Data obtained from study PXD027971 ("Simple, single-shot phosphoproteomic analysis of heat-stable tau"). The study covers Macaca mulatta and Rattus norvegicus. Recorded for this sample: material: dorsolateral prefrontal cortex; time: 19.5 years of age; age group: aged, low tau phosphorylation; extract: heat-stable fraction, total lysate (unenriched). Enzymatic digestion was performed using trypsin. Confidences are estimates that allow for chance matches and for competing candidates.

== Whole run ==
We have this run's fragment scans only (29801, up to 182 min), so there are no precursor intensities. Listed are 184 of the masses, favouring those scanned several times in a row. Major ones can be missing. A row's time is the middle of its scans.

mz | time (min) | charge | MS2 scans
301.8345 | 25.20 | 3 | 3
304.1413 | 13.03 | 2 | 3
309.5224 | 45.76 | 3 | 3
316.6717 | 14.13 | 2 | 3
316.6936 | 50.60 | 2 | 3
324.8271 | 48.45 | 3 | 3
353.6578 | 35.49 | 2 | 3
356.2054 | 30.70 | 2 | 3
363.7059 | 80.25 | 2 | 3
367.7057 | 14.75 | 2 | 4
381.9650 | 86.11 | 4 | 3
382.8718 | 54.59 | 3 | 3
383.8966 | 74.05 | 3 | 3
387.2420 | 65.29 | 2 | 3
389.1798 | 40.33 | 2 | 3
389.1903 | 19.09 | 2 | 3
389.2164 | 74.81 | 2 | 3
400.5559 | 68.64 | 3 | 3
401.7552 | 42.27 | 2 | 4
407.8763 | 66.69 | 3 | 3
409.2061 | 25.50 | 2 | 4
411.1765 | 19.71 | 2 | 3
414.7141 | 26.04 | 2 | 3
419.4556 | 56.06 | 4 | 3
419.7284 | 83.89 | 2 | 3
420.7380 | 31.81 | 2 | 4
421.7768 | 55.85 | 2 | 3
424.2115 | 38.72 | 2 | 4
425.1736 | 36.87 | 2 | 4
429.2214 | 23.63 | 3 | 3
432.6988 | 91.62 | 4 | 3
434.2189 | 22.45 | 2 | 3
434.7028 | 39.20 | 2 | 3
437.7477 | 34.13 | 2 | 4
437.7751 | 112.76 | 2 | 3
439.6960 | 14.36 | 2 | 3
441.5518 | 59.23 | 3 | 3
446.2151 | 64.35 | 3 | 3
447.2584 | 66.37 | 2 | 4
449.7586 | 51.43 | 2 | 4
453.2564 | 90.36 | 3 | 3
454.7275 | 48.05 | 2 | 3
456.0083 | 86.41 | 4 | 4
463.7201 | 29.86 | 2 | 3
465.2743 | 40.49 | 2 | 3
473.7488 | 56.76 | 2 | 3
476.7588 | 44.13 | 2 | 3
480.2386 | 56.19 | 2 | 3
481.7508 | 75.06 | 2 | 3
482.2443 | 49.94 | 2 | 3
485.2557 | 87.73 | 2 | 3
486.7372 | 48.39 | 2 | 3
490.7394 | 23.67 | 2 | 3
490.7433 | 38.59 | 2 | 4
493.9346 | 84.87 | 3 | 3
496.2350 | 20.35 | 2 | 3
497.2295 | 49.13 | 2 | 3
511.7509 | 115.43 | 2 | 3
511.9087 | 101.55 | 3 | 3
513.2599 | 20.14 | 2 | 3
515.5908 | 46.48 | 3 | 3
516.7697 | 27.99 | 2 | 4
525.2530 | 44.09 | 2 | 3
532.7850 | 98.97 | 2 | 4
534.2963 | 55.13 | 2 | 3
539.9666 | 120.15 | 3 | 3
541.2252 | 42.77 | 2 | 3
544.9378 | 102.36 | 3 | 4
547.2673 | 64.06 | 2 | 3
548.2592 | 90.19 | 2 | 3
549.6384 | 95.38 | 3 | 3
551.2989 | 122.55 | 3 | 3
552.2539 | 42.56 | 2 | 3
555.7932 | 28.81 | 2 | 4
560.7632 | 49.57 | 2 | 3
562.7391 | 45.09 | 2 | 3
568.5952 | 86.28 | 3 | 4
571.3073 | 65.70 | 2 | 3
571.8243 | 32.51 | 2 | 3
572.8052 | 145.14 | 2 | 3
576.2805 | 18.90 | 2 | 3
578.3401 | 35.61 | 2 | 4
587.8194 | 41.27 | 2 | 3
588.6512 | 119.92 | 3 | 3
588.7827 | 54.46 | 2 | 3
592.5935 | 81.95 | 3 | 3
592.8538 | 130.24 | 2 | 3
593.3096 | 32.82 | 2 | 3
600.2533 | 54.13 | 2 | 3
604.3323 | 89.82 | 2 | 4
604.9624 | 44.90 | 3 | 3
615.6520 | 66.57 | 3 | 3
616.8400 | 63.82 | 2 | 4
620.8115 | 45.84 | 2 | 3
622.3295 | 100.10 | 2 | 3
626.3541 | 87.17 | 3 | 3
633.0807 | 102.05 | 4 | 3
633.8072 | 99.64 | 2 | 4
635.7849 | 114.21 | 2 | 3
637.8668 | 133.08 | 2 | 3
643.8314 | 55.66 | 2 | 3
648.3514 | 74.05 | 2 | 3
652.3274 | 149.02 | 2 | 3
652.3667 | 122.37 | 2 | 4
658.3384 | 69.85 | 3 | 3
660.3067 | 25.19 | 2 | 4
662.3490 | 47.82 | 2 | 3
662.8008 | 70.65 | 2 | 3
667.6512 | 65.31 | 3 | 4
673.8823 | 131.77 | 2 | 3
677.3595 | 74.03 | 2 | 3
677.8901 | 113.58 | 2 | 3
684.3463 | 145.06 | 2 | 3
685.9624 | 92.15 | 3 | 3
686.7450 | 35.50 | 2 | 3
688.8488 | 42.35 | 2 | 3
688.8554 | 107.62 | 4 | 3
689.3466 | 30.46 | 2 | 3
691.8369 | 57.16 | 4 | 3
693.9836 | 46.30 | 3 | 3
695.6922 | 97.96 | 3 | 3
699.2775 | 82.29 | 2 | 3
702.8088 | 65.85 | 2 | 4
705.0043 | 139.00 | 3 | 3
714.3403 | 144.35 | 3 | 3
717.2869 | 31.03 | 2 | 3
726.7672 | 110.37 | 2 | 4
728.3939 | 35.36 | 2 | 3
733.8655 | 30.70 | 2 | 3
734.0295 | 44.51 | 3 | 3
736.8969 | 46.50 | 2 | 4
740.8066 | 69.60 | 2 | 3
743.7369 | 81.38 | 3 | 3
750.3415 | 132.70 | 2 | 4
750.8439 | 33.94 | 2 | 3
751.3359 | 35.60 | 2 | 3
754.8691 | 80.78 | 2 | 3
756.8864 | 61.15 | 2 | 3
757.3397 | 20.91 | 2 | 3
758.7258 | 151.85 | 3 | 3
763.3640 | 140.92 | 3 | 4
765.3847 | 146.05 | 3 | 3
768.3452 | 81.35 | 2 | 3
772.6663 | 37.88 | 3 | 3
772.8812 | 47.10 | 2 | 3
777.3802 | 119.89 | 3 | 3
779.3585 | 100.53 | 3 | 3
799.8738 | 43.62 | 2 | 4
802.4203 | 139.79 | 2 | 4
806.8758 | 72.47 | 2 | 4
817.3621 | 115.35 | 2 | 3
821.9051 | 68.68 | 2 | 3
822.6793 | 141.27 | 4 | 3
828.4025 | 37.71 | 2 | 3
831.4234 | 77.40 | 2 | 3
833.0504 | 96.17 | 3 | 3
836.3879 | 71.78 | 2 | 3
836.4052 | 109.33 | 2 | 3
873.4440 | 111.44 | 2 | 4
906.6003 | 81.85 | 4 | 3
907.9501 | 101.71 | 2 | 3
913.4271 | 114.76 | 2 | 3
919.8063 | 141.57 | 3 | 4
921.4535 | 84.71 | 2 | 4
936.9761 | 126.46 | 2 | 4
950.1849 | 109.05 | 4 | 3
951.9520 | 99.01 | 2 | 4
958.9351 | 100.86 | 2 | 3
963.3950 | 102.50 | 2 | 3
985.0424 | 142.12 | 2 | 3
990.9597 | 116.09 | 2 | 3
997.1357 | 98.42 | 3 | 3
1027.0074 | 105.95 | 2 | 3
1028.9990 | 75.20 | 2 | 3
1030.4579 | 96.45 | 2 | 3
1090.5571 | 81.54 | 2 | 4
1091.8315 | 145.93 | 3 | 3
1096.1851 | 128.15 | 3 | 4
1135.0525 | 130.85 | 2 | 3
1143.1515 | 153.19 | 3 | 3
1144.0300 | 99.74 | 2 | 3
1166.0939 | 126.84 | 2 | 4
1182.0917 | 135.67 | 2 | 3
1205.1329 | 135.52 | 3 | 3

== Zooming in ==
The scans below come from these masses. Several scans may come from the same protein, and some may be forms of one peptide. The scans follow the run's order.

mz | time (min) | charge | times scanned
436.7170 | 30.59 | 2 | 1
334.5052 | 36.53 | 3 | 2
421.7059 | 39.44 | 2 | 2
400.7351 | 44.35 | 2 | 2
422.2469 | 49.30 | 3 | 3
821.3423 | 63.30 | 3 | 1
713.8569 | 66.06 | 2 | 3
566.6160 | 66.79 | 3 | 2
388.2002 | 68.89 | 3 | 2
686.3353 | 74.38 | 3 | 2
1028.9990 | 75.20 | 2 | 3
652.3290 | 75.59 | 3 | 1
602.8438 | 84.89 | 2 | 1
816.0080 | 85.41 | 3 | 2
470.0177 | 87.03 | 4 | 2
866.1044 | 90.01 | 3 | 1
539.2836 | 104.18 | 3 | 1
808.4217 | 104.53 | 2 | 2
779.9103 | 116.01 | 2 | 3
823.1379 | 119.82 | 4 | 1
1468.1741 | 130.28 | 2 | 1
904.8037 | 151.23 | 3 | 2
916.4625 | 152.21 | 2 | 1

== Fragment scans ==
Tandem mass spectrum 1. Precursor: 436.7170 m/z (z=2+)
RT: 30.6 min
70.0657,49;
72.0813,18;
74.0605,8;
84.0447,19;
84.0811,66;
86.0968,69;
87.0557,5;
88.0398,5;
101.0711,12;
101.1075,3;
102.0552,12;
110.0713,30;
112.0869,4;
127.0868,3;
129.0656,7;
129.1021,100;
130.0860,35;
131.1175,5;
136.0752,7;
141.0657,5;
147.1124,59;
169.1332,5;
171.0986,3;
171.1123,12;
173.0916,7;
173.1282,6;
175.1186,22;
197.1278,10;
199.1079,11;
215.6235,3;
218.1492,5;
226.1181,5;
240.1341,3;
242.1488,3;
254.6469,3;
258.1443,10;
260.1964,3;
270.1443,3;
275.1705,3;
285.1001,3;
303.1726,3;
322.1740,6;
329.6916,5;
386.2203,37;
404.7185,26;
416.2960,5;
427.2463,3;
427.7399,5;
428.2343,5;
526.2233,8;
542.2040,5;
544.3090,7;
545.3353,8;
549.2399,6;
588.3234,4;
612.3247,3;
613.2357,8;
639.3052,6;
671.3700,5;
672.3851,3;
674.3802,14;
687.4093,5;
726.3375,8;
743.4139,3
Possible identities:
1) HM[+15.9949]QEALK | 0.90
Protein: Microtubule associated protein 1A (EGK_17426, G7MX09)
Labelled peaks:
immonium E-H2O	84.0447
immonium K-NH3	84.0811
immonium L/I	86.0968
immonium Q	101.0711
immonium K	101.1075
immonium E	102.0552
immonium H	110.0713
y1-H2O	129.1021
y1-NH3	130.0860
y1	147.1124
y2	260.1964
b2	285.1001
prec-CH4SO++	404.7185
b4	542.2040
b5-CH4SO	549.2399
b5	613.2357
y6-CH4SO	671.3700
b6	726.3375

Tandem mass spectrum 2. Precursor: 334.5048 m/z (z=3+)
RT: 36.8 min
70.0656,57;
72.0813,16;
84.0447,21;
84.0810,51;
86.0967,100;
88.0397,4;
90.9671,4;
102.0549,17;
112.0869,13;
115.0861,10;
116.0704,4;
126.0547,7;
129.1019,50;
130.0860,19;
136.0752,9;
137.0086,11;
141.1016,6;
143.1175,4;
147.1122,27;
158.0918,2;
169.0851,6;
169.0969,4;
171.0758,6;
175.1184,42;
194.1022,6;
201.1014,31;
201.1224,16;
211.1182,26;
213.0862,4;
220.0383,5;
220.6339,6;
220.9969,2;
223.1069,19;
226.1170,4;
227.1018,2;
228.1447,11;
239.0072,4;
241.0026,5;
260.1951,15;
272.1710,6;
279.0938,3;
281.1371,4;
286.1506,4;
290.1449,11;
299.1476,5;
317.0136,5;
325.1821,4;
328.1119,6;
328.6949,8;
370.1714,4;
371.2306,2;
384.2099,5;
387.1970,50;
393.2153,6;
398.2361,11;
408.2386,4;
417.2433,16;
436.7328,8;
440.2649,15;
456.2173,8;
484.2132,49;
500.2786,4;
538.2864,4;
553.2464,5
Possible identities:
1) ESERLPDR | 0.99
Protein: Microtubule associated protein 1A (EGK_17426, G7MX09)
Labelled peaks:
immonium P	70.0656
immonium E-H2O	84.0447
immonium L/I	86.0967
immonium D	88.0397
a1	102.0549
immonium R-NH3	112.0869
y1-NH3	158.0918
y1	175.1184
y3++	194.1022
internal-PD	213.0862
internal-ER	286.1506
y2	290.1449
b3-H2O	328.1119
y5++	328.6949
y3-NH3	370.1714
y6-H2O++	384.2099
y3	387.1970
y6++	393.2153
y7++	436.7328
b4-H2O	484.2132
y4	500.2786

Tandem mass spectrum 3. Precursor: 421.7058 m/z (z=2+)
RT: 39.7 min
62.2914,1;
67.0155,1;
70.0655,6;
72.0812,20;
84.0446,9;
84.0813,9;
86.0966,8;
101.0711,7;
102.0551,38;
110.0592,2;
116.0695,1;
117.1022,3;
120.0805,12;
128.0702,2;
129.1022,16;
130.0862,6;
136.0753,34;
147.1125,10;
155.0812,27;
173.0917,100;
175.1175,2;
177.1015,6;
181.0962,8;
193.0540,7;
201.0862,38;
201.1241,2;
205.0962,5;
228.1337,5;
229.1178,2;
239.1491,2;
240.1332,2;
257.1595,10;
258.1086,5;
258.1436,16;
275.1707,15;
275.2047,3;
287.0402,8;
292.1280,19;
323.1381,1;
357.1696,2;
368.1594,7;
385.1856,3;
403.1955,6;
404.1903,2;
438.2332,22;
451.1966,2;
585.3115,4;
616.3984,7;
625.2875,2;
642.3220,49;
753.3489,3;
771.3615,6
Possible identities:
1) AEGFYQK | 0.99
Protein: Microtubule associated protein 1A (EGK_17426, G7MX09)
Labelled peaks:
immonium E-H2O	84.0446
immonium K-NH3	84.0813
immonium Q	101.0711
immonium E	102.0551
immonium F	120.0805
y1-H2O	129.1022
y1-NH3	130.0862
immonium Y	136.0753
y1	147.1125
a2	173.0917
internal-GF-CO	177.1015
b2	201.0862
internal-GF	205.0962
y2-H2O	257.1595
b3	258.1086
y2-NH3	258.1436
y2	275.1707
internal-YQ	292.1280
internal-GFY	368.1594
y3	438.2332
y5	642.3220
y6-H2O	753.3489
y6	771.3615

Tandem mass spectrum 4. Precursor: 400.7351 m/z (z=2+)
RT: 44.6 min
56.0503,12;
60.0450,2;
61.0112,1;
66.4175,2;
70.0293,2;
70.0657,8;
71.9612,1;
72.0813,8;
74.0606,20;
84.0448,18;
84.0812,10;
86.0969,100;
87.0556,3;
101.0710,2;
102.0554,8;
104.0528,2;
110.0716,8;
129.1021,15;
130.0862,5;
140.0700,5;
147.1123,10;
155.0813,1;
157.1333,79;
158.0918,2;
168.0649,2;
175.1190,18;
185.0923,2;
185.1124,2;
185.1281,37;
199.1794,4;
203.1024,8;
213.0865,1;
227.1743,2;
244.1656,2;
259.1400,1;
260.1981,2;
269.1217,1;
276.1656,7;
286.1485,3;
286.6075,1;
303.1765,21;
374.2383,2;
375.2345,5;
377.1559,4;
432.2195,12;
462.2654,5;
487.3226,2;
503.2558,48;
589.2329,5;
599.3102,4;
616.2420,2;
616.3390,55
Possible identities:
1) ALLAEQR | 0.99
Protein: Microtubule associated protein 1A (EGK_17426, G7MX09)
Labelled peaks:
immonium E-H2O	84.0448
immonium L/I	86.0969
immonium Q	101.0710
immonium E	102.0554
a2	157.1333
y1-NH3	158.0918
y1	175.1190
b2	185.1281
internal-LL-CO	199.1794
internal-LL	227.1743
y2-NH3	286.1485
y2	303.1765
y3	432.2195
y4	503.2558
y5-NH3	599.3102
y5	616.3390

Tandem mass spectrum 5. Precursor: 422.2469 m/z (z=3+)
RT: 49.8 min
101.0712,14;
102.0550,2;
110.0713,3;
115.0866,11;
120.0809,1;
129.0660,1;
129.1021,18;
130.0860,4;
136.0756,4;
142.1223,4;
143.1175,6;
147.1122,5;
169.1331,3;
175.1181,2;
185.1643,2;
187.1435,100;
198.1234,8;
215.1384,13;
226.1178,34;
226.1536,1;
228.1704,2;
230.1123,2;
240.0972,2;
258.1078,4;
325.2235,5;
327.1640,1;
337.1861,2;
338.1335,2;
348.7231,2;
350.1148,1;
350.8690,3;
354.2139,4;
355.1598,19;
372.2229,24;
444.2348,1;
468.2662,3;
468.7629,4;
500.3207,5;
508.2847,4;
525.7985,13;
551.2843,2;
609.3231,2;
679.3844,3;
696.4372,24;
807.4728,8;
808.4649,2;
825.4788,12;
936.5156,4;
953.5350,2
Possible identities:
1) TLPQEPVKPQK | 0.99
Protein: Microtubule associated protein 1A (EGK_17426, G7MX09)
Labelled peaks:
immonium Q	101.0712
immonium E	102.0550
y1-H2O	129.1021
y1-NH3	130.0860
y1	147.1122
a2	187.1435
internal-PQ-CO	198.1234
b2	215.1384
internal-PQ	226.1178
internal-KP	226.1536
internal-VK	228.1704
internal-QE-CO	230.1123
internal-QE-H2O	240.0972
internal-QE	258.1078
internal-PVK	325.2235
y6++	348.7231
y9+++	350.8690
y3-H2O	354.2139
internal-PQE	355.1598
y3	372.2229
y8-H2O++	468.2662
y8-NH3++	468.7629
y4	500.3207
y9++	525.7985
b5-H2O	551.2843
y6	696.4372
y7-H2O	807.4728
y7	825.4788
y8-NH3	936.5156
y8	953.5350

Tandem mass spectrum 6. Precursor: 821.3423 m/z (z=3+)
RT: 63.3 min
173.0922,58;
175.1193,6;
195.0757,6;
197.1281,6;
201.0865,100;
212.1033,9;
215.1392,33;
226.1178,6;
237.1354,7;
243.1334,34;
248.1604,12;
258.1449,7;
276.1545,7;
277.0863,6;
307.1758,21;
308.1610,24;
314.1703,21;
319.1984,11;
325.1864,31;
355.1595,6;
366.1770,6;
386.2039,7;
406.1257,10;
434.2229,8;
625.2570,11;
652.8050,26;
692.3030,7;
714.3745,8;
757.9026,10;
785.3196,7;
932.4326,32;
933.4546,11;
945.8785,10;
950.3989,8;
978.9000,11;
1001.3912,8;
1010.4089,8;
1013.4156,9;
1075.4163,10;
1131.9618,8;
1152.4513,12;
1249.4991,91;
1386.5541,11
Possible identities:
1) AELEEM[+15.9949]EEVHPSDEEEEDATK | 0.99
Protein: Microtubule associated protein 1A (EGK_17426, G7MX09)
Labelled peaks:
a2	173.0922
b2	201.0865
internal-EL-CO	215.1392
internal-VH	237.1354
internal-EL	243.1334
y2	248.1604
internal-EM[+15.9949]	277.0863
b3	314.1703
y3	319.1984
internal-EVH	366.1770
internal-EEM[+15.9949]	406.1257
y4	434.2229
y11++	625.2570
y6	692.3030
y16++	945.8785
y8	950.3989
y17-H2O++	1001.3912
y17++	1010.4089
y10	1152.4513
y11	1249.4991
y12	1386.5541

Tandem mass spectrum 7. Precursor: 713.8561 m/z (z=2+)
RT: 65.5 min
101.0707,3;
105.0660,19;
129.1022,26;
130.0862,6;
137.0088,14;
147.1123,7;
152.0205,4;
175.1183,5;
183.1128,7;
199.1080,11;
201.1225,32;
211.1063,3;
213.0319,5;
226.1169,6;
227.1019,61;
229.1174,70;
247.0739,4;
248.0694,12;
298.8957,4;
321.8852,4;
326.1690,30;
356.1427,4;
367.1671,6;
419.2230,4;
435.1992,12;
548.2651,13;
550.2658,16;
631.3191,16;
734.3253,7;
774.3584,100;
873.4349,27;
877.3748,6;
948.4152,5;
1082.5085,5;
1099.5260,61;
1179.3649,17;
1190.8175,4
Possible identities:
1) EVVPEVPEEQGSK | 0.99
Protein: Microtubule associated protein 1A (EGK_17426, G7MX09)
Labelled peaks:
immonium Q	101.0707
y1-H2O	129.1022
y1-NH3	130.0862
y1	147.1123
internal-PE-CO	199.1080
a2	201.1225
b2-H2O	211.1063
internal-PE	227.1019
b2	229.1174
internal-VPE	326.1690
internal-PEE	356.1427
y4	419.2230
y5	548.2651
y10++	550.2658
y7	774.3584
y8	873.4349
y10	1099.5260

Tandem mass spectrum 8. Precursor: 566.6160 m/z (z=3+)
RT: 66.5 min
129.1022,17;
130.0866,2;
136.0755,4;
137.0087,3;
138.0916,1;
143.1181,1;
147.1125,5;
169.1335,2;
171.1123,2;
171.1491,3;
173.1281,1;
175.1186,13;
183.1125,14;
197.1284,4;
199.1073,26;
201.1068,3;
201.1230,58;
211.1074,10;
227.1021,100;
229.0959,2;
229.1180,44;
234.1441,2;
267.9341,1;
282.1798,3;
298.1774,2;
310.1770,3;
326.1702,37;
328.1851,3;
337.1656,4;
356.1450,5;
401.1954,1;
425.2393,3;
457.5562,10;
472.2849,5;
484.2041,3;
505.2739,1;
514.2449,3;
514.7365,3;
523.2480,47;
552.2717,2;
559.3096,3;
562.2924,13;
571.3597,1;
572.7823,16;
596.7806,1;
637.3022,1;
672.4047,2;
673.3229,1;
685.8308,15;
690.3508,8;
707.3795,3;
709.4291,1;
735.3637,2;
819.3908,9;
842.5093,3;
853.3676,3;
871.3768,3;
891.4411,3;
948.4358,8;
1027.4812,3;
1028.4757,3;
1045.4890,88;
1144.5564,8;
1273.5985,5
Compared with scan 7, this peptide measures about 271.13 Da heavier. Recurring here: that scan's b2. Shifted by that mass, divided by the ion's charge: that scan's y4 to 690.3508 (y6 here), y5 to 819.3908 (y7 here), y7 to 1045.4890 (y9 here), y8 to 1144.5564 (y10 here), y10++ to 685.8308 (y12++ here).
Possible identities:
1) EVVPEVPEEQGSKDR | 0.99
Protein: Microtubule associated protein 1A (EGK_17426, G7MX09)
Labelled peaks:
internal-VP-CO	169.1335
y1	175.1186
internal-VP	197.1284
internal-PE-CO	199.1073
a2	201.1230
b2-H2O	211.1074
internal-PE	227.1021
b2	229.1180
b3-H2O	310.1770
internal-VPE	326.1702
b3	328.1851
y6-NH3++	337.1656
internal-PEE	356.1450
y7-H2O++	401.1954
b4	425.2393
y12+++	457.5562
internal-PEEQ	484.2041
y4	505.2739
y9-H2O++	514.2449
y9-NH3++	514.7365
y9++	523.2480
y5	562.2924
y10++	572.7823
y11++	637.3022
y6-NH3	673.3229
y12++	685.8308
y6	690.3508
y13++	735.3637
y7	819.3908
y8	948.4358
y9-H2O	1027.4812
y9-H2O isotope	1028.4757
y9	1045.4890
y10	1144.5564
y11	1273.5985

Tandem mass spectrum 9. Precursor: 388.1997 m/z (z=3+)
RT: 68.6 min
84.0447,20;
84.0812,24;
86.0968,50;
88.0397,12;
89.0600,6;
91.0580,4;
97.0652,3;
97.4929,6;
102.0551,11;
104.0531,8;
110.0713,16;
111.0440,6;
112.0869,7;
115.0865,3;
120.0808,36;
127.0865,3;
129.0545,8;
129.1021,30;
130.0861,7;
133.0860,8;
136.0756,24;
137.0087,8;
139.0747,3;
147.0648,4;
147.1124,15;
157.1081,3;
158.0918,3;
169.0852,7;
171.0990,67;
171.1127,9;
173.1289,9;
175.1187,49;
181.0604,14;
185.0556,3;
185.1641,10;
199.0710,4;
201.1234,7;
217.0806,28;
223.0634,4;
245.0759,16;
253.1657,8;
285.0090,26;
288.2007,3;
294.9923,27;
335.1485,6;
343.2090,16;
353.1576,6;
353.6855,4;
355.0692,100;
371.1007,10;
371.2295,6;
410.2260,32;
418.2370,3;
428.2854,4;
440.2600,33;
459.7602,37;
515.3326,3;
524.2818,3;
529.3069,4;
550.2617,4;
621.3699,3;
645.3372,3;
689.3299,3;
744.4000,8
Possible identities:
1) DEVLRYPDR | 0.99
Protein: Microtubule associated protein 1A (EGK_17426, G7MX09)
Labelled peaks:
immonium E-H2O	84.0447
immonium L/I	86.0968
a1	88.0397
immonium E	102.0551
immonium R-NH3	112.0869
immonium Y	136.0756
y1-H2O	157.1081
y1-NH3	158.0918
y1	175.1187
a2	217.0806
b2	245.0759
y5++	353.6855
y6++	410.2260
y7++	459.7602
y8++	524.2818
y4	550.2617
y5-NH3	689.3299

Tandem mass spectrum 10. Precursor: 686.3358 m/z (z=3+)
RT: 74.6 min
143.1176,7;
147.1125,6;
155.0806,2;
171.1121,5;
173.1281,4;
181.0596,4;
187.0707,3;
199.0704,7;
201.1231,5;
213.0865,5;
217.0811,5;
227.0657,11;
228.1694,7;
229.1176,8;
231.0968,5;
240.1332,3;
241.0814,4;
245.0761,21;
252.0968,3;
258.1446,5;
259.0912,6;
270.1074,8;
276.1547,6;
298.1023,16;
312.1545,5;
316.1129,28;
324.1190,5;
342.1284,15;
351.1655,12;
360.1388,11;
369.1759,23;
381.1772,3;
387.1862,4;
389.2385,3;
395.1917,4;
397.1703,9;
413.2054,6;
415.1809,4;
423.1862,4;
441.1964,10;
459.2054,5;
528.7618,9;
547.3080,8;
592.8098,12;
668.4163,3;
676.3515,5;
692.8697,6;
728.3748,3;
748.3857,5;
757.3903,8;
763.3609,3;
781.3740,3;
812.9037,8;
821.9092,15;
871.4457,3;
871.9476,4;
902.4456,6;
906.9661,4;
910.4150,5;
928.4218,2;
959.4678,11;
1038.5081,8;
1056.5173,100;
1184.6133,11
Possible identities:
1) EDAVEETVKPGPEEGTLEK | 0.99
Protein: Microtubule associated protein 1A (EGK_17426, G7MX09)
Labelled peaks:
internal-AV-CO	143.1176
y1	147.1125
internal-PG	155.0806
internal-AV	171.1121
internal-TV-CO	173.1281
internal-DA	187.0707
internal-TV	201.1231
internal-ET-H2O	213.0865
a2	217.0811
b2-H2O	227.0657
internal-VK	228.1694
internal-VE	229.1176
internal-ET	231.0968
internal-EE-H2O	241.0814
b2	245.0761
y2-H2O	258.1446
internal-EE	259.0912
y2	276.1547
b3-H2O	298.1023
b3	316.1129
internal-EET-H2O	342.1284
internal-EET	360.1388
internal-PGPE	381.1772
a4	387.1862
y3	389.2385
b4-H2O	397.1703
b4	415.1809
internal-VEET	459.2054
y10++	528.7618
y5	547.3080
y11++	592.8098
y6	676.3515
y13++	692.8697
y14-H2O++	748.3857
y14++	757.3903
y15-H2O++	812.9037
y15++	821.9092
y16++	871.4457
y16++ isotope	871.9476
y8	902.4456
y17++	906.9661
y9	959.4678
y10-H2O	1038.5081
y10	1056.5173
y11	1184.6133

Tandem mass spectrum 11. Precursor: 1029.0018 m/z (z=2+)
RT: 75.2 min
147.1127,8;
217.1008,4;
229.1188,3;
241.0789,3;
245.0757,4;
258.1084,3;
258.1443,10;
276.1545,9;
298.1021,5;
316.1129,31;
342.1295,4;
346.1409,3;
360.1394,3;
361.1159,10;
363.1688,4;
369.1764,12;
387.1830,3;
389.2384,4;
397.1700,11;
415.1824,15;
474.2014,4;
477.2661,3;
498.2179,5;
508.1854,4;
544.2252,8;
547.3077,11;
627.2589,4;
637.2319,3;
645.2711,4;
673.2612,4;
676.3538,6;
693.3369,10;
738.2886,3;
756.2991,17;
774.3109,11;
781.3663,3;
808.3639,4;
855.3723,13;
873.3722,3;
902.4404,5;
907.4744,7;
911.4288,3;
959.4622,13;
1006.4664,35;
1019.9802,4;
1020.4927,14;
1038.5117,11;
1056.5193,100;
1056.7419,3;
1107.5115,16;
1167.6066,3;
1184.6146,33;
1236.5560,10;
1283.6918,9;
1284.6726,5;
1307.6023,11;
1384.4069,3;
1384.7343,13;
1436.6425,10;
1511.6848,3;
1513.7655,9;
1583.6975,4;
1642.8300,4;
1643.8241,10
Same neutral mass as scan 10, in a different charge state. Shared peaks include scan 10's y2, y3, y5, y6, y8, y9, y10 and y11.
Possible identities:
1) EDAVEETVKPGPEEGTLEK | 0.99
Protein: Microtubule associated protein 1A (EGK_17426, G7MX09)
Labelled peaks:
y1	147.1127
internal-VE	229.1188
b2	245.0757
y2-H2O	258.1443
y2	276.1545
b3-H2O	298.1021
b3	316.1129
internal-EET-H2O	342.1295
internal-EET	360.1394
y3	389.2384
b4-H2O	397.1700
b4	415.1824
b5	544.2252
y5	547.3077
a6	645.2711
b6	673.2612
y6	676.3538
b7-H2O	756.2991
b7	774.3109
b8-H2O	855.3723
b8	873.3722
y8	902.4404
y9	959.4622
prec-H2O++	1019.9802
prec-NH3++	1020.4927
y10-H2O	1038.5117
y10	1056.5193
y11-NH3	1167.6066
y11	1184.6146
y12	1283.6918
y13	1384.7343
y14	1513.7655
y15	1642.8300

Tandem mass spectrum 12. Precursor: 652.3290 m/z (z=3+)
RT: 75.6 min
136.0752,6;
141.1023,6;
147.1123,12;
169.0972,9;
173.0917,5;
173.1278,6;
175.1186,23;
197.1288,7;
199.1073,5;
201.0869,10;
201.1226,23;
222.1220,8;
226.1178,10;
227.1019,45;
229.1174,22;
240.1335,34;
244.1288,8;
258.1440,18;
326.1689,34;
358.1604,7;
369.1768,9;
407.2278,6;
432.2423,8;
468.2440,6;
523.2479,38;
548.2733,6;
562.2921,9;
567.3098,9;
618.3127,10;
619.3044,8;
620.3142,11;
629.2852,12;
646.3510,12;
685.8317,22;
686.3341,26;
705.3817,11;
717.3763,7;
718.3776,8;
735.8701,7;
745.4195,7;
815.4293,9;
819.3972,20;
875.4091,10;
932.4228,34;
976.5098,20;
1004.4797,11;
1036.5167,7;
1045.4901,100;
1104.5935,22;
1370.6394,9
Relative to scan 8, this peptide measures about 257.14 Da heavier. Shared peaks include that scan's y1, y5, y7, y9, y9++ and y12++.
Possible identities:
1) EKEVVPEVPEEQGSKDR | 0.90
Protein: Microtubule associated protein 1A (EGK_17426, G7MX09)
Labelled peaks:
y1	175.1186
b2-H2O	240.1335
b2	258.1440
internal-VPE	326.1689
b3-H2O	369.1768
b4-H2O	468.2440
y9++	523.2479
y5	562.2921
b5-H2O	567.3098
y12++	685.8317
y12++ isotope	686.3341
y7	819.3972
y9	1045.4901
y12	1370.6394

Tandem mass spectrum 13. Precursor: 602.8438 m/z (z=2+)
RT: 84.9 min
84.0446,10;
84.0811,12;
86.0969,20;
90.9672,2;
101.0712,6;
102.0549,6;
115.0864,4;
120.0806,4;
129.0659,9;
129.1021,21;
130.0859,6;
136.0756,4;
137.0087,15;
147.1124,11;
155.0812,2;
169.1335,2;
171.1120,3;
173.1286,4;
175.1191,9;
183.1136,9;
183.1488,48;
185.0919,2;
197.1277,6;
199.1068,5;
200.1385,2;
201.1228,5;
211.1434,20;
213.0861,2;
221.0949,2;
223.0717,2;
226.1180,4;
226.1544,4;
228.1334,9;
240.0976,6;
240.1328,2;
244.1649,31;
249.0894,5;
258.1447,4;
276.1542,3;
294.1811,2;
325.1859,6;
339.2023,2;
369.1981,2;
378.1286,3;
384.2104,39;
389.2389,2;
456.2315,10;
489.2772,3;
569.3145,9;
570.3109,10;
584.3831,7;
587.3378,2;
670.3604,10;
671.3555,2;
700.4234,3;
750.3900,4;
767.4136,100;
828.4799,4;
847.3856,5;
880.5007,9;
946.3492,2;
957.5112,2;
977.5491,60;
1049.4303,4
Possible identities:
1) GAVPLPTISGHR | 0.99
Protein: Microtubule associated protein 1A (EGK_17426, G7MX09)
Labelled peaks:
immonium L/I	86.0969
a2	101.0712
b2	129.0659
internal-VP-CO	169.1335
internal-AV	171.1120
internal-IS-CO	173.1286
y1	175.1191
internal-IS-H2O	183.1136
internal-PL-CO	183.1488
internal-VP	197.1277
internal-PT	199.1068
a3	200.1385
internal-IS	201.1228
internal-PL	211.1434
b3	228.1334
internal-ISG-H2O	240.1328
internal-ISG	258.1447
b4	325.1859
y3	369.1981
y7++	384.2104
y4	456.2315
y9++	489.2772
y5	569.3145
y6	670.3604
y7-NH3	750.3900
y7	767.4136
y8	880.5007
y9	977.5491

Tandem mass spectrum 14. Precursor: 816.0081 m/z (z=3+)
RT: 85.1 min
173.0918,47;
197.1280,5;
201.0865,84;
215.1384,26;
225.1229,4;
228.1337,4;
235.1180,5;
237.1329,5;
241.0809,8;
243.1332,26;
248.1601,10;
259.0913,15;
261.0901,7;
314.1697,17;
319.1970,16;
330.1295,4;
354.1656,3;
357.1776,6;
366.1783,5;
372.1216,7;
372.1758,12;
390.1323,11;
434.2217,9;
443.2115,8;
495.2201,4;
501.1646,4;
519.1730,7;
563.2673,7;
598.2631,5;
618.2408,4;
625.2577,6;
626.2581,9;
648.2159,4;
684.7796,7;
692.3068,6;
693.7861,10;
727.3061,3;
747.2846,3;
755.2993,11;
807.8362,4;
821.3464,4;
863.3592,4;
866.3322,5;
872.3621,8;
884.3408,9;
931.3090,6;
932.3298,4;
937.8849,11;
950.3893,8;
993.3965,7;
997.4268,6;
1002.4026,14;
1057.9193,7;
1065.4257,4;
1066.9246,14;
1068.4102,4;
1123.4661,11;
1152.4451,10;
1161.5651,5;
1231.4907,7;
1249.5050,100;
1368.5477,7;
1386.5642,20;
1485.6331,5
Compared with scan 6, this peptide measures about 16.00 Da lighter. The peaks in common include that scan's y3, y4, y6, y8, y10, y11, y11++ and y12. Moved by the same mass, divided by the ion's charge: that scan's y16++ to 937.8849, y17++ to 1002.4026.
Possible identities:
1) AELEEMEEVHPSDEEEEDATK | 0.99
Protein: Microtubule associated protein 1A (EGK_17426, G7MX09)
Labelled peaks:
a2	173.0918
b2	201.0865
internal-EL-CO	215.1384
internal-EL-H2O	225.1229
internal-HP	235.1180
internal-VH	237.1329
internal-EE-H2O	241.0809
internal-EL	243.1332
y2	248.1601
internal-EE	259.0913
internal-EM	261.0901
b3	314.1697
y3	319.1970
internal-ELE-H2O	354.1656
internal-EVH	366.1783
internal-EEM-H2O	372.1216
internal-ELE	372.1758
internal-EEM	390.1323
y4	434.2217
b4	443.2115
internal-EEVH	495.2201
internal-EEME	519.1730
y5	563.2673
y11++	625.2577
y12-H2O++	684.7796
y6	692.3068
y12++	693.7861
y14++	807.8362
y7	821.3464
y15-H2O++	863.3592
y15++	872.3621
y16++	937.8849
y8	950.3893
y17-H2O++	993.3965
y17++	1002.4026
y18-H2O++	1057.9193
y9	1065.4257
y18++	1066.9246
y19++	1123.4661
y10	1152.4451
y11-H2O	1231.4907
y11	1249.5050
y12-H2O	1368.5477
y12	1386.5642
y13	1485.6331

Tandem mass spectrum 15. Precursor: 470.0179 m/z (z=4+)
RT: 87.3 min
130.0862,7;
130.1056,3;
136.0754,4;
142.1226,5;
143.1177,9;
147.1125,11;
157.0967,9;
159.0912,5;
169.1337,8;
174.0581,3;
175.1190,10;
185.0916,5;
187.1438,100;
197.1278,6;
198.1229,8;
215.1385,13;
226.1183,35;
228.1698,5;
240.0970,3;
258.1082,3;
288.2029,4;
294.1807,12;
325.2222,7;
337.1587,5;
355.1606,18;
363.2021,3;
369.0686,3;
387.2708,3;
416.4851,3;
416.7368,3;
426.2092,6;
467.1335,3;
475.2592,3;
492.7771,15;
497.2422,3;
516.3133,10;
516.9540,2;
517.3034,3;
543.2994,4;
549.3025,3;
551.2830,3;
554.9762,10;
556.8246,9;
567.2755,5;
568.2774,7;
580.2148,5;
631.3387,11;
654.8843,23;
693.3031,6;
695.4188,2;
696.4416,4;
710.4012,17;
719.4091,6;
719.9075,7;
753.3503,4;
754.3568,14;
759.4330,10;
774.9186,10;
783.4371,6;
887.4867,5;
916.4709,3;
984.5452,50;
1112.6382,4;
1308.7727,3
Relative to scan 5, this peptide measures about 612.32 Da heavier. The peaks in common include that scan's b2. Shifted by that mass, divided by the ion's charge: that scan's y1 to 759.4330 (y6 here), y3 to 984.5452 (y8 here), y4 to 1112.6382 (y9 here), y6 to 1308.7727 (y11 here), y6++ to 654.8843 (y11++ here).
Possible identities:
1) TLPQEPVKPQKDEVLR | 0.99
Protein: Microtubule associated protein 1A (EGK_17426, G7MX09)
Labelled peaks:
y1	175.1190
a2	187.1438
b2-H2O	197.1278
internal-PQ-CO	198.1229
b2	215.1385
internal-PQ	226.1183
internal-VK	228.1698
internal-QE-H2O	240.0970
internal-QE	258.1082
y2	288.2029
b3-H2O	294.1807
internal-PVK	325.2222
internal-PQE	355.1606
y3	387.2708
y14++++	416.4851
y14++++ isotope	416.7368
y8++	492.7771
y4	516.3133
b5-H2O	551.2830
y14+++	554.9762
y9++	556.8246
y5	631.3387
y11++	654.8843
y12-H2O++	710.4012
y12++	719.4091
y12++ isotope	719.9075
y6	759.4330
y13-NH3++	774.9186
y13++	783.4371
y7	887.4867
y8	984.5452
y9	1112.6382
y11	1308.7727

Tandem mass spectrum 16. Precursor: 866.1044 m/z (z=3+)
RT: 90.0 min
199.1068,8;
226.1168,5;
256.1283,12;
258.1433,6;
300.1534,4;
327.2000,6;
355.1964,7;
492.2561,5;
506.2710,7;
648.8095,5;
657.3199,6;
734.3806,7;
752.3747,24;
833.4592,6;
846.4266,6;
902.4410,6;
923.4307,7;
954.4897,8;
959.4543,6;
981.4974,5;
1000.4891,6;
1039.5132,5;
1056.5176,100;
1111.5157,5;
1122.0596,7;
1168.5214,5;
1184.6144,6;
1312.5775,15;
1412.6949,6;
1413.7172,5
Relative to scan 11, this peptide measures about 539.30 Da heavier. The peaks in common include that scan's y8, y9, y10 and y11. Moved by the same mass: scan 11's b4 to 954.4897 (b10 here), b8 to 1412.6949 (b14 here).
Possible identities:
1) TPGVGKEDAVEETVKPGPEEGTLEK | 0.90
Protein: Microtubule associated protein 1A (EGK_17426, G7MX09)
Labelled peaks:
b2	199.1068
b3	256.1283
y2-H2O	258.1433
internal-AVE	300.1534
a4	327.2000
b4	355.1964
b13-NH3++	648.8095
b13++	657.3199
y8	902.4410
b10	954.4897
y9	959.4543
y10	1056.5176
y11	1184.6144
b14	1412.6949

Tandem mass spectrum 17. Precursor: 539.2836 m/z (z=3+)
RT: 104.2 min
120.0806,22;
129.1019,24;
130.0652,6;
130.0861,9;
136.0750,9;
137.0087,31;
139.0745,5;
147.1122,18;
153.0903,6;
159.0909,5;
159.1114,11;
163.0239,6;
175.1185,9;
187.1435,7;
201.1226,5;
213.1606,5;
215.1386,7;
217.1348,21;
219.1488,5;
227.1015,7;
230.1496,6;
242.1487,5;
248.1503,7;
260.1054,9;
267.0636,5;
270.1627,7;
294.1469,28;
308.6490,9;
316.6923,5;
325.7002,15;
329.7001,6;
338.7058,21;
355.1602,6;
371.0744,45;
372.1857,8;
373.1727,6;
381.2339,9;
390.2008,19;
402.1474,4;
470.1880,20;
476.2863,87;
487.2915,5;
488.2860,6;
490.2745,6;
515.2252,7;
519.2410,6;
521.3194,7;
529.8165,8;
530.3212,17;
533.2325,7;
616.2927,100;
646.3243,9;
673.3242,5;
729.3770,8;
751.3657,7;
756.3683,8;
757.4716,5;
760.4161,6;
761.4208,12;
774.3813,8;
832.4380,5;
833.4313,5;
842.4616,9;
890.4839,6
Possible identities:
1) LTGC[+57.0215]TIQLLPEQDK | 0.99
Protein: Microtubule associated protein 1A (EGK_17426, G7MX09)
Labelled peaks:
y1-H2O	129.1019
y1-NH3	130.0861
y1	147.1122
a2	187.1435
b2	215.1386
y5++	308.6490
internal-PEQ	355.1602
y3-H2O	372.1857
y3-NH3	373.1727
y3	390.2008
internal-PEQD	470.1880
b5-H2O	515.2252
y4	519.2410
y5	616.2927
b6	646.3243
y6	729.3770
b7-H2O	756.3683
b7	774.3813
y7	842.4616

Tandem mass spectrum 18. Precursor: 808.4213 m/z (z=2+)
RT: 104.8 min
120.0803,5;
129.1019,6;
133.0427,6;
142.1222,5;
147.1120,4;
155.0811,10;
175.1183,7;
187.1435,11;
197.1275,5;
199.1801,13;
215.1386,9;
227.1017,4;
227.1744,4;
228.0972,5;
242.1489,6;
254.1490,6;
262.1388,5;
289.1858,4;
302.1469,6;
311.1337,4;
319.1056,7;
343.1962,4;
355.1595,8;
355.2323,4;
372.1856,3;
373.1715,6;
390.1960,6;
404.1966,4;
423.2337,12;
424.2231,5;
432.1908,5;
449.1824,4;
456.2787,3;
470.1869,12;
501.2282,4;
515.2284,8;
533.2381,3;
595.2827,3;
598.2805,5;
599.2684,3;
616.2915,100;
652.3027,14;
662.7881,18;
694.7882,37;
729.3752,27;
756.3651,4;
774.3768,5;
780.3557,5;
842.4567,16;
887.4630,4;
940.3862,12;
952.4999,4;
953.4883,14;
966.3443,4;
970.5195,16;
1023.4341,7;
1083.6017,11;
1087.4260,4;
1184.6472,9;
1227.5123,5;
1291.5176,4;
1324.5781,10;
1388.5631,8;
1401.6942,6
The same neutral mass as scan 17, at another charge. The peaks in common include scan 17's b2, b7, y1, y3, y5, y6 and y7.
Possible identities:
1) LTGC[+57.0215]TIQLLPEQDK | 0.99
Protein: Microtubule associated protein 1A (EGK_17426, G7MX09)
Labelled peaks:
y1-H2O	129.1019
immonium C(cam)	133.0427
y1	147.1120
a2	187.1435
b2-H2O	197.1275
b2	215.1386
internal-PE	227.1017
internal-IQ	242.1489
b3-H2O	254.1490
y2	262.1388
internal-TGC[+57.0215]	319.1056
internal-TIQ	343.1962
internal-PEQ	355.1595
internal-IQL	355.2323
y3-H2O	372.1856
y3-NH3	373.1715
y3	390.1960
a4	404.1966
b4	432.1908
internal-TIQL	456.2787
internal-PEQD	470.1869
y4-H2O	501.2282
b5-H2O	515.2284
b5	533.2381
y5-H2O	598.2805
y5-NH3	599.2684
y5	616.2915
y6	729.3752
b7-H2O	756.3651
b7	774.3768
y7	842.4567
b8	887.4630
y8-H2O	952.4999
y8-NH3	953.4883
y8	970.5195
y9	1083.6017
y10	1184.6472
y12	1401.6942
Further peaks fit a co-eluting peptide: IIPGFM[+15.9949]C[+57.0215]QGGDFTR (2+), giving y1 175.1183, b2 227.1744, y3 423.2337, y5 595.2827, y6 652.3027, y7 780.3557, y8 940.3862, y9 1087.4260, y11 1291.5176, y12 1388.5631

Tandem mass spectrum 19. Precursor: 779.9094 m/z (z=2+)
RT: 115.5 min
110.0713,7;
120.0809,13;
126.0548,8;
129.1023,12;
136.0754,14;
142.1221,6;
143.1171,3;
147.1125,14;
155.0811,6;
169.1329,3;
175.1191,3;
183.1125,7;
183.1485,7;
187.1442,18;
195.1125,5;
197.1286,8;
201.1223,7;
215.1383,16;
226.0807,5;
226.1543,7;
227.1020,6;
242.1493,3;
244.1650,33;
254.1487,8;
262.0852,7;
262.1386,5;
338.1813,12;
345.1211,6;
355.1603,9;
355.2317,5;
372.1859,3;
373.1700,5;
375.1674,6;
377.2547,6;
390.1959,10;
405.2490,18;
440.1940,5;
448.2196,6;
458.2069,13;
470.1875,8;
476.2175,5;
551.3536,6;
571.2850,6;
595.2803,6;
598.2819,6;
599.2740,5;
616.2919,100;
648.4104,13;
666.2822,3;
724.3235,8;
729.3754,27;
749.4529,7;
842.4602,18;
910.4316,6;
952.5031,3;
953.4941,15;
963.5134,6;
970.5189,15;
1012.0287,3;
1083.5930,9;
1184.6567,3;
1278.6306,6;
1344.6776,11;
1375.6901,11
Compared with scan 18, this peptide measures about 57.02 Da lighter. Recurring here: scan 18's y2, y3, y5, y6, y7, y8, y9 and y10. Moved by the same mass: that scan's b4 to 375.1674, b5 to 476.2175, y12 to 1344.6776.
Possible identities:
1) LTGCTIQLLPEQDK | 0.99
Protein: Microtubule associated protein 1A (EGK_17426, G7MX09)
Labelled peaks:
y1-H2O	129.1023
y1	147.1125
a2	187.1442
b2-H2O	197.1286
b2	215.1383
internal-PE	227.1020
internal-IQ	242.1493
a3	244.1650
b3-H2O	254.1487
internal-TGC	262.0852
y2	262.1386
internal-PEQ	355.1603
internal-IQL	355.2317
y3-H2O	372.1859
y3-NH3	373.1700
b4	375.1674
y3	390.1959
a5	448.2196
b5-H2O	458.2069
internal-PEQD	470.1875
b5	476.2175
b6-H2O	571.2850
y5-H2O	598.2819
y5	616.2919
y6	729.3754
y7	842.4602
y8-H2O	952.5031
y8-NH3	953.4941
y8	970.5189
y9	1083.5930
y10	1184.6567
y12	1344.6776

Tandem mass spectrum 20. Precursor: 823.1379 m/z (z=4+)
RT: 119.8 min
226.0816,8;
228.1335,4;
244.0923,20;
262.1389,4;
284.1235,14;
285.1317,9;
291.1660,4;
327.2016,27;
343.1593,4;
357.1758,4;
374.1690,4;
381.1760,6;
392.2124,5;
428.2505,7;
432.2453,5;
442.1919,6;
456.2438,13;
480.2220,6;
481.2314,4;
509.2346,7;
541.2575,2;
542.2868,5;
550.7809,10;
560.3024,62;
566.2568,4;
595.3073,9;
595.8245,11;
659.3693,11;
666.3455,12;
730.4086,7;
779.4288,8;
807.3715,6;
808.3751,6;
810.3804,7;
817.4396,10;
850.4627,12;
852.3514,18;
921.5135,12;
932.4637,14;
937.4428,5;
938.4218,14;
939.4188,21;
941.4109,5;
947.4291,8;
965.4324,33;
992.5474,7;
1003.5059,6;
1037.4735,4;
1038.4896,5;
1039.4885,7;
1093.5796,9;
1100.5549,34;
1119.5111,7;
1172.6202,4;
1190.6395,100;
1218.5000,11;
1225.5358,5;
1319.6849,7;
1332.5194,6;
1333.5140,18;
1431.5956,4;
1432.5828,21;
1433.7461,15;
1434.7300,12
Possible identities:
1) FHTSTYDLPGPEGAGPFEASQPADSAVPATSGK | 0.90
Protein: Microtubule associated protein 1A (EGK_17426, G7MX09)
Labelled peaks:
internal-GPE	284.1235
b2	285.1317
y3	291.1660
internal-PATS	357.1758
internal-PFE	374.1690
internal-PGPE	381.1760
y4	392.2124
internal-PADSA	442.1919
internal-PGPEGA	509.2346
internal-PADSAV	541.2575
y6-H2O	542.2868
y12++	550.7809
y6	560.3024
y7	659.3693
y8	730.4086
y9	817.4396
b7	852.3514
y10	932.4637
a8	937.4428
b8-H2O	947.4291
b8	965.4324
y11	1003.5059
y22++	1037.4735
y12	1100.5549
b10	1119.5111

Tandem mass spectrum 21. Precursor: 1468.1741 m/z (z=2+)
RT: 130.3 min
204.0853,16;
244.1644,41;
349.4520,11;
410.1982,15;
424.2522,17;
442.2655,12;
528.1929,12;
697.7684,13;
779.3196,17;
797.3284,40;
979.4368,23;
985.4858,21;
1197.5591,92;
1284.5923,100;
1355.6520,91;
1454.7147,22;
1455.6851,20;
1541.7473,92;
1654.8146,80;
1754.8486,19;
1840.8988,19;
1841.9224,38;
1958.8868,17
Possible identities:
1) SLS[+79.9663]PDDAESLSVLSVASPDTANQEPTPK | 0.65
2) S[+79.9663]LSPDDAESLSVLSVASPDTANQEPTPK | 0.20
The site of the modification is ambiguous.
Protein: Microtubule associated protein 1A (EGK_17426, G7MX09)
Labelled peaks for the first candidate:
y2	244.1644
y4-H2O	424.2522
y4	442.2655
internal-PDDAE	528.1929
b8-H3PO4	797.3284
y9	985.4858
y11	1197.5591
y12	1284.5923
y13	1355.6520
y14	1454.7147
y15	1541.7473
y16	1654.8146
y18	1840.8988

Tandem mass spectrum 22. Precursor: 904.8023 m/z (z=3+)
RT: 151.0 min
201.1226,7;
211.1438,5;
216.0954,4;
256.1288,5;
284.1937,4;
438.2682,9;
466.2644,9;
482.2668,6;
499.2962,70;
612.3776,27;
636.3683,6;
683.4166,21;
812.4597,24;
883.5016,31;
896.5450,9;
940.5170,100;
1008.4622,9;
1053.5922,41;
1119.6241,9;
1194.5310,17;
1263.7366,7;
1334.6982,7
Possible identities:
1) AIVFETM[+15.9949]EAGEPTGPILGAEALPGGLR | 0.90
Protein: Microtubule associated protein 1A (EGK_17426, G7MX09)
Labelled peaks:
internal-PI	211.1438
internal-PTG	256.1288
b3	284.1937
internal-PTGPI	466.2644
y5-NH3	482.2668
y5	499.2962
y6	612.3776
y7	683.4166
y8	812.4597
y9	883.5016
y10	940.5170
b9	1008.4622
y11	1053.5922
b11	1194.5310
y13	1263.7366

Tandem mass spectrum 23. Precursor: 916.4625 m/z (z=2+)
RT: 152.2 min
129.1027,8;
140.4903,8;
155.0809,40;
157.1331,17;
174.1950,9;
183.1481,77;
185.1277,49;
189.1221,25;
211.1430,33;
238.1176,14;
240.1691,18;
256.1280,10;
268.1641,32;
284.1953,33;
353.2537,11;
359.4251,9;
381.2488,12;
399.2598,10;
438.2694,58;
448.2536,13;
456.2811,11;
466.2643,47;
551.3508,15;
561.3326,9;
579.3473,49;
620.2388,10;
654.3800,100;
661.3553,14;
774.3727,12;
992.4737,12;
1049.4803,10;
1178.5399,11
Possible identities:
1) AIVFETMEAGEPTGPILG | 0.99
Protein: Microtubule associated protein 1A (EGK_17426, G7MX09)
Labelled peaks:
a2	157.1331
b2	185.1277
y2	189.1221
internal-PTG-H2O	238.1176
internal-PTG	256.1280
internal-GPI	268.1641
b3	284.1953
y4-H2O	381.2488
y4	399.2598
y5	456.2811
internal-PTGPI	466.2643
internal-PTGPIL	579.3473
y7	654.3800
b6	661.3553
b9	992.4737
b11	1178.5399

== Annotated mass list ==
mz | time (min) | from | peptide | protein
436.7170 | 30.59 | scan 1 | HM[+15.9949]QEALK | Microtubule associated protein 1A (G7MX09)
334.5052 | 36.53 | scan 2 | ESERLPDR | Microtubule associated protein 1A (G7MX09)
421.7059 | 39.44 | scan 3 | AEGFYQK | Microtubule associated protein 1A (G7MX09)
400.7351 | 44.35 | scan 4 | ALLAEQR | Microtubule associated protein 1A (G7MX09)
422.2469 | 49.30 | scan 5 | TLPQEPVKPQK | Microtubule associated protein 1A (G7MX09)
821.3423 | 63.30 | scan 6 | AELEEM[+15.9949]EEVHPSDEEEEDATK | Microtubule associated protein 1A (G7MX09)
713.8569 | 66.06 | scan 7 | EVVPEVPEEQGSK | Microtubule associated protein 1A (G7MX09)
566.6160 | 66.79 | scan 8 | EVVPEVPEEQGSKDR | Microtubule associated protein 1A (G7MX09)
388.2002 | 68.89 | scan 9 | DEVLRYPDR | Microtubule associated protein 1A (G7MX09)
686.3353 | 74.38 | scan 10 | EDAVEETVKPGPEEGTLEK | Microtubule associated protein 1A (G7MX09)
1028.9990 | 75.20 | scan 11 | EDAVEETVKPGPEEGTLEK | Microtubule associated protein 1A (G7MX09)
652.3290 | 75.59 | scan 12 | EKEVVPEVPEEQGSKDR | Microtubule associated protein 1A (G7MX09)
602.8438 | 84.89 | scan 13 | GAVPLPTISGHR | Microtubule associated protein 1A (G7MX09)
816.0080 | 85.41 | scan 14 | AELEEMEEVHPSDEEEEDATK | Microtubule associated protein 1A (G7MX09)
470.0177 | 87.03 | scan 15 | TLPQEPVKPQKDEVLR | Microtubule associated protein 1A (G7MX09)
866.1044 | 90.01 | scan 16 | TPGVGKEDAVEETVKPGPEEGTLEK | Microtubule associated protein 1A (G7MX09)
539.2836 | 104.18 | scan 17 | LTGC[+57.0215]TIQLLPEQDK | Microtubule associated protein 1A (G7MX09)
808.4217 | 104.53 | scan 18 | LTGC[+57.0215]TIQLLPEQDK | Microtubule associated protein 1A (G7MX09)
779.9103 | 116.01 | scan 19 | LTGCTIQLLPEQDK | Microtubule associated protein 1A (G7MX09)
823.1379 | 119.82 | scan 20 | FHTSTYDLPGPEGAGPFEASQPADSAVPATSGK | Microtubule associated protein 1A (G7MX09)
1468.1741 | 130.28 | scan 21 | SLS[+79.9663]PDDAESLSVLSVASPDTANQEPTPK (site uncertain) | Microtubule associated protein 1A (G7MX09)
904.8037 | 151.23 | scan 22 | AIVFETM[+15.9949]EAGEPTGPILGAEALPGGLR | Microtubule associated protein 1A (G7MX09)
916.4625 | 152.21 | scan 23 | AIVFETMEAGEPTGPILG | Microtubule associated protein 1A (G7MX09)

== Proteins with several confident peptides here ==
- Scans 1, 2, 3, 4, 5, 6, 7, 8, 9, 10, 11, 12, 13, 14, 15, 16, 17, 18, 19, 20, 21, 22 and 23: 19 peptides of Microtubule associated protein 1A (EGK_17426, G7MX09). These scans cover residues 748-759, 782-788, 830-846, 868-875, 894-928, 1006-1038, 1274-1298 and 1321-1409 of its 2992 residues.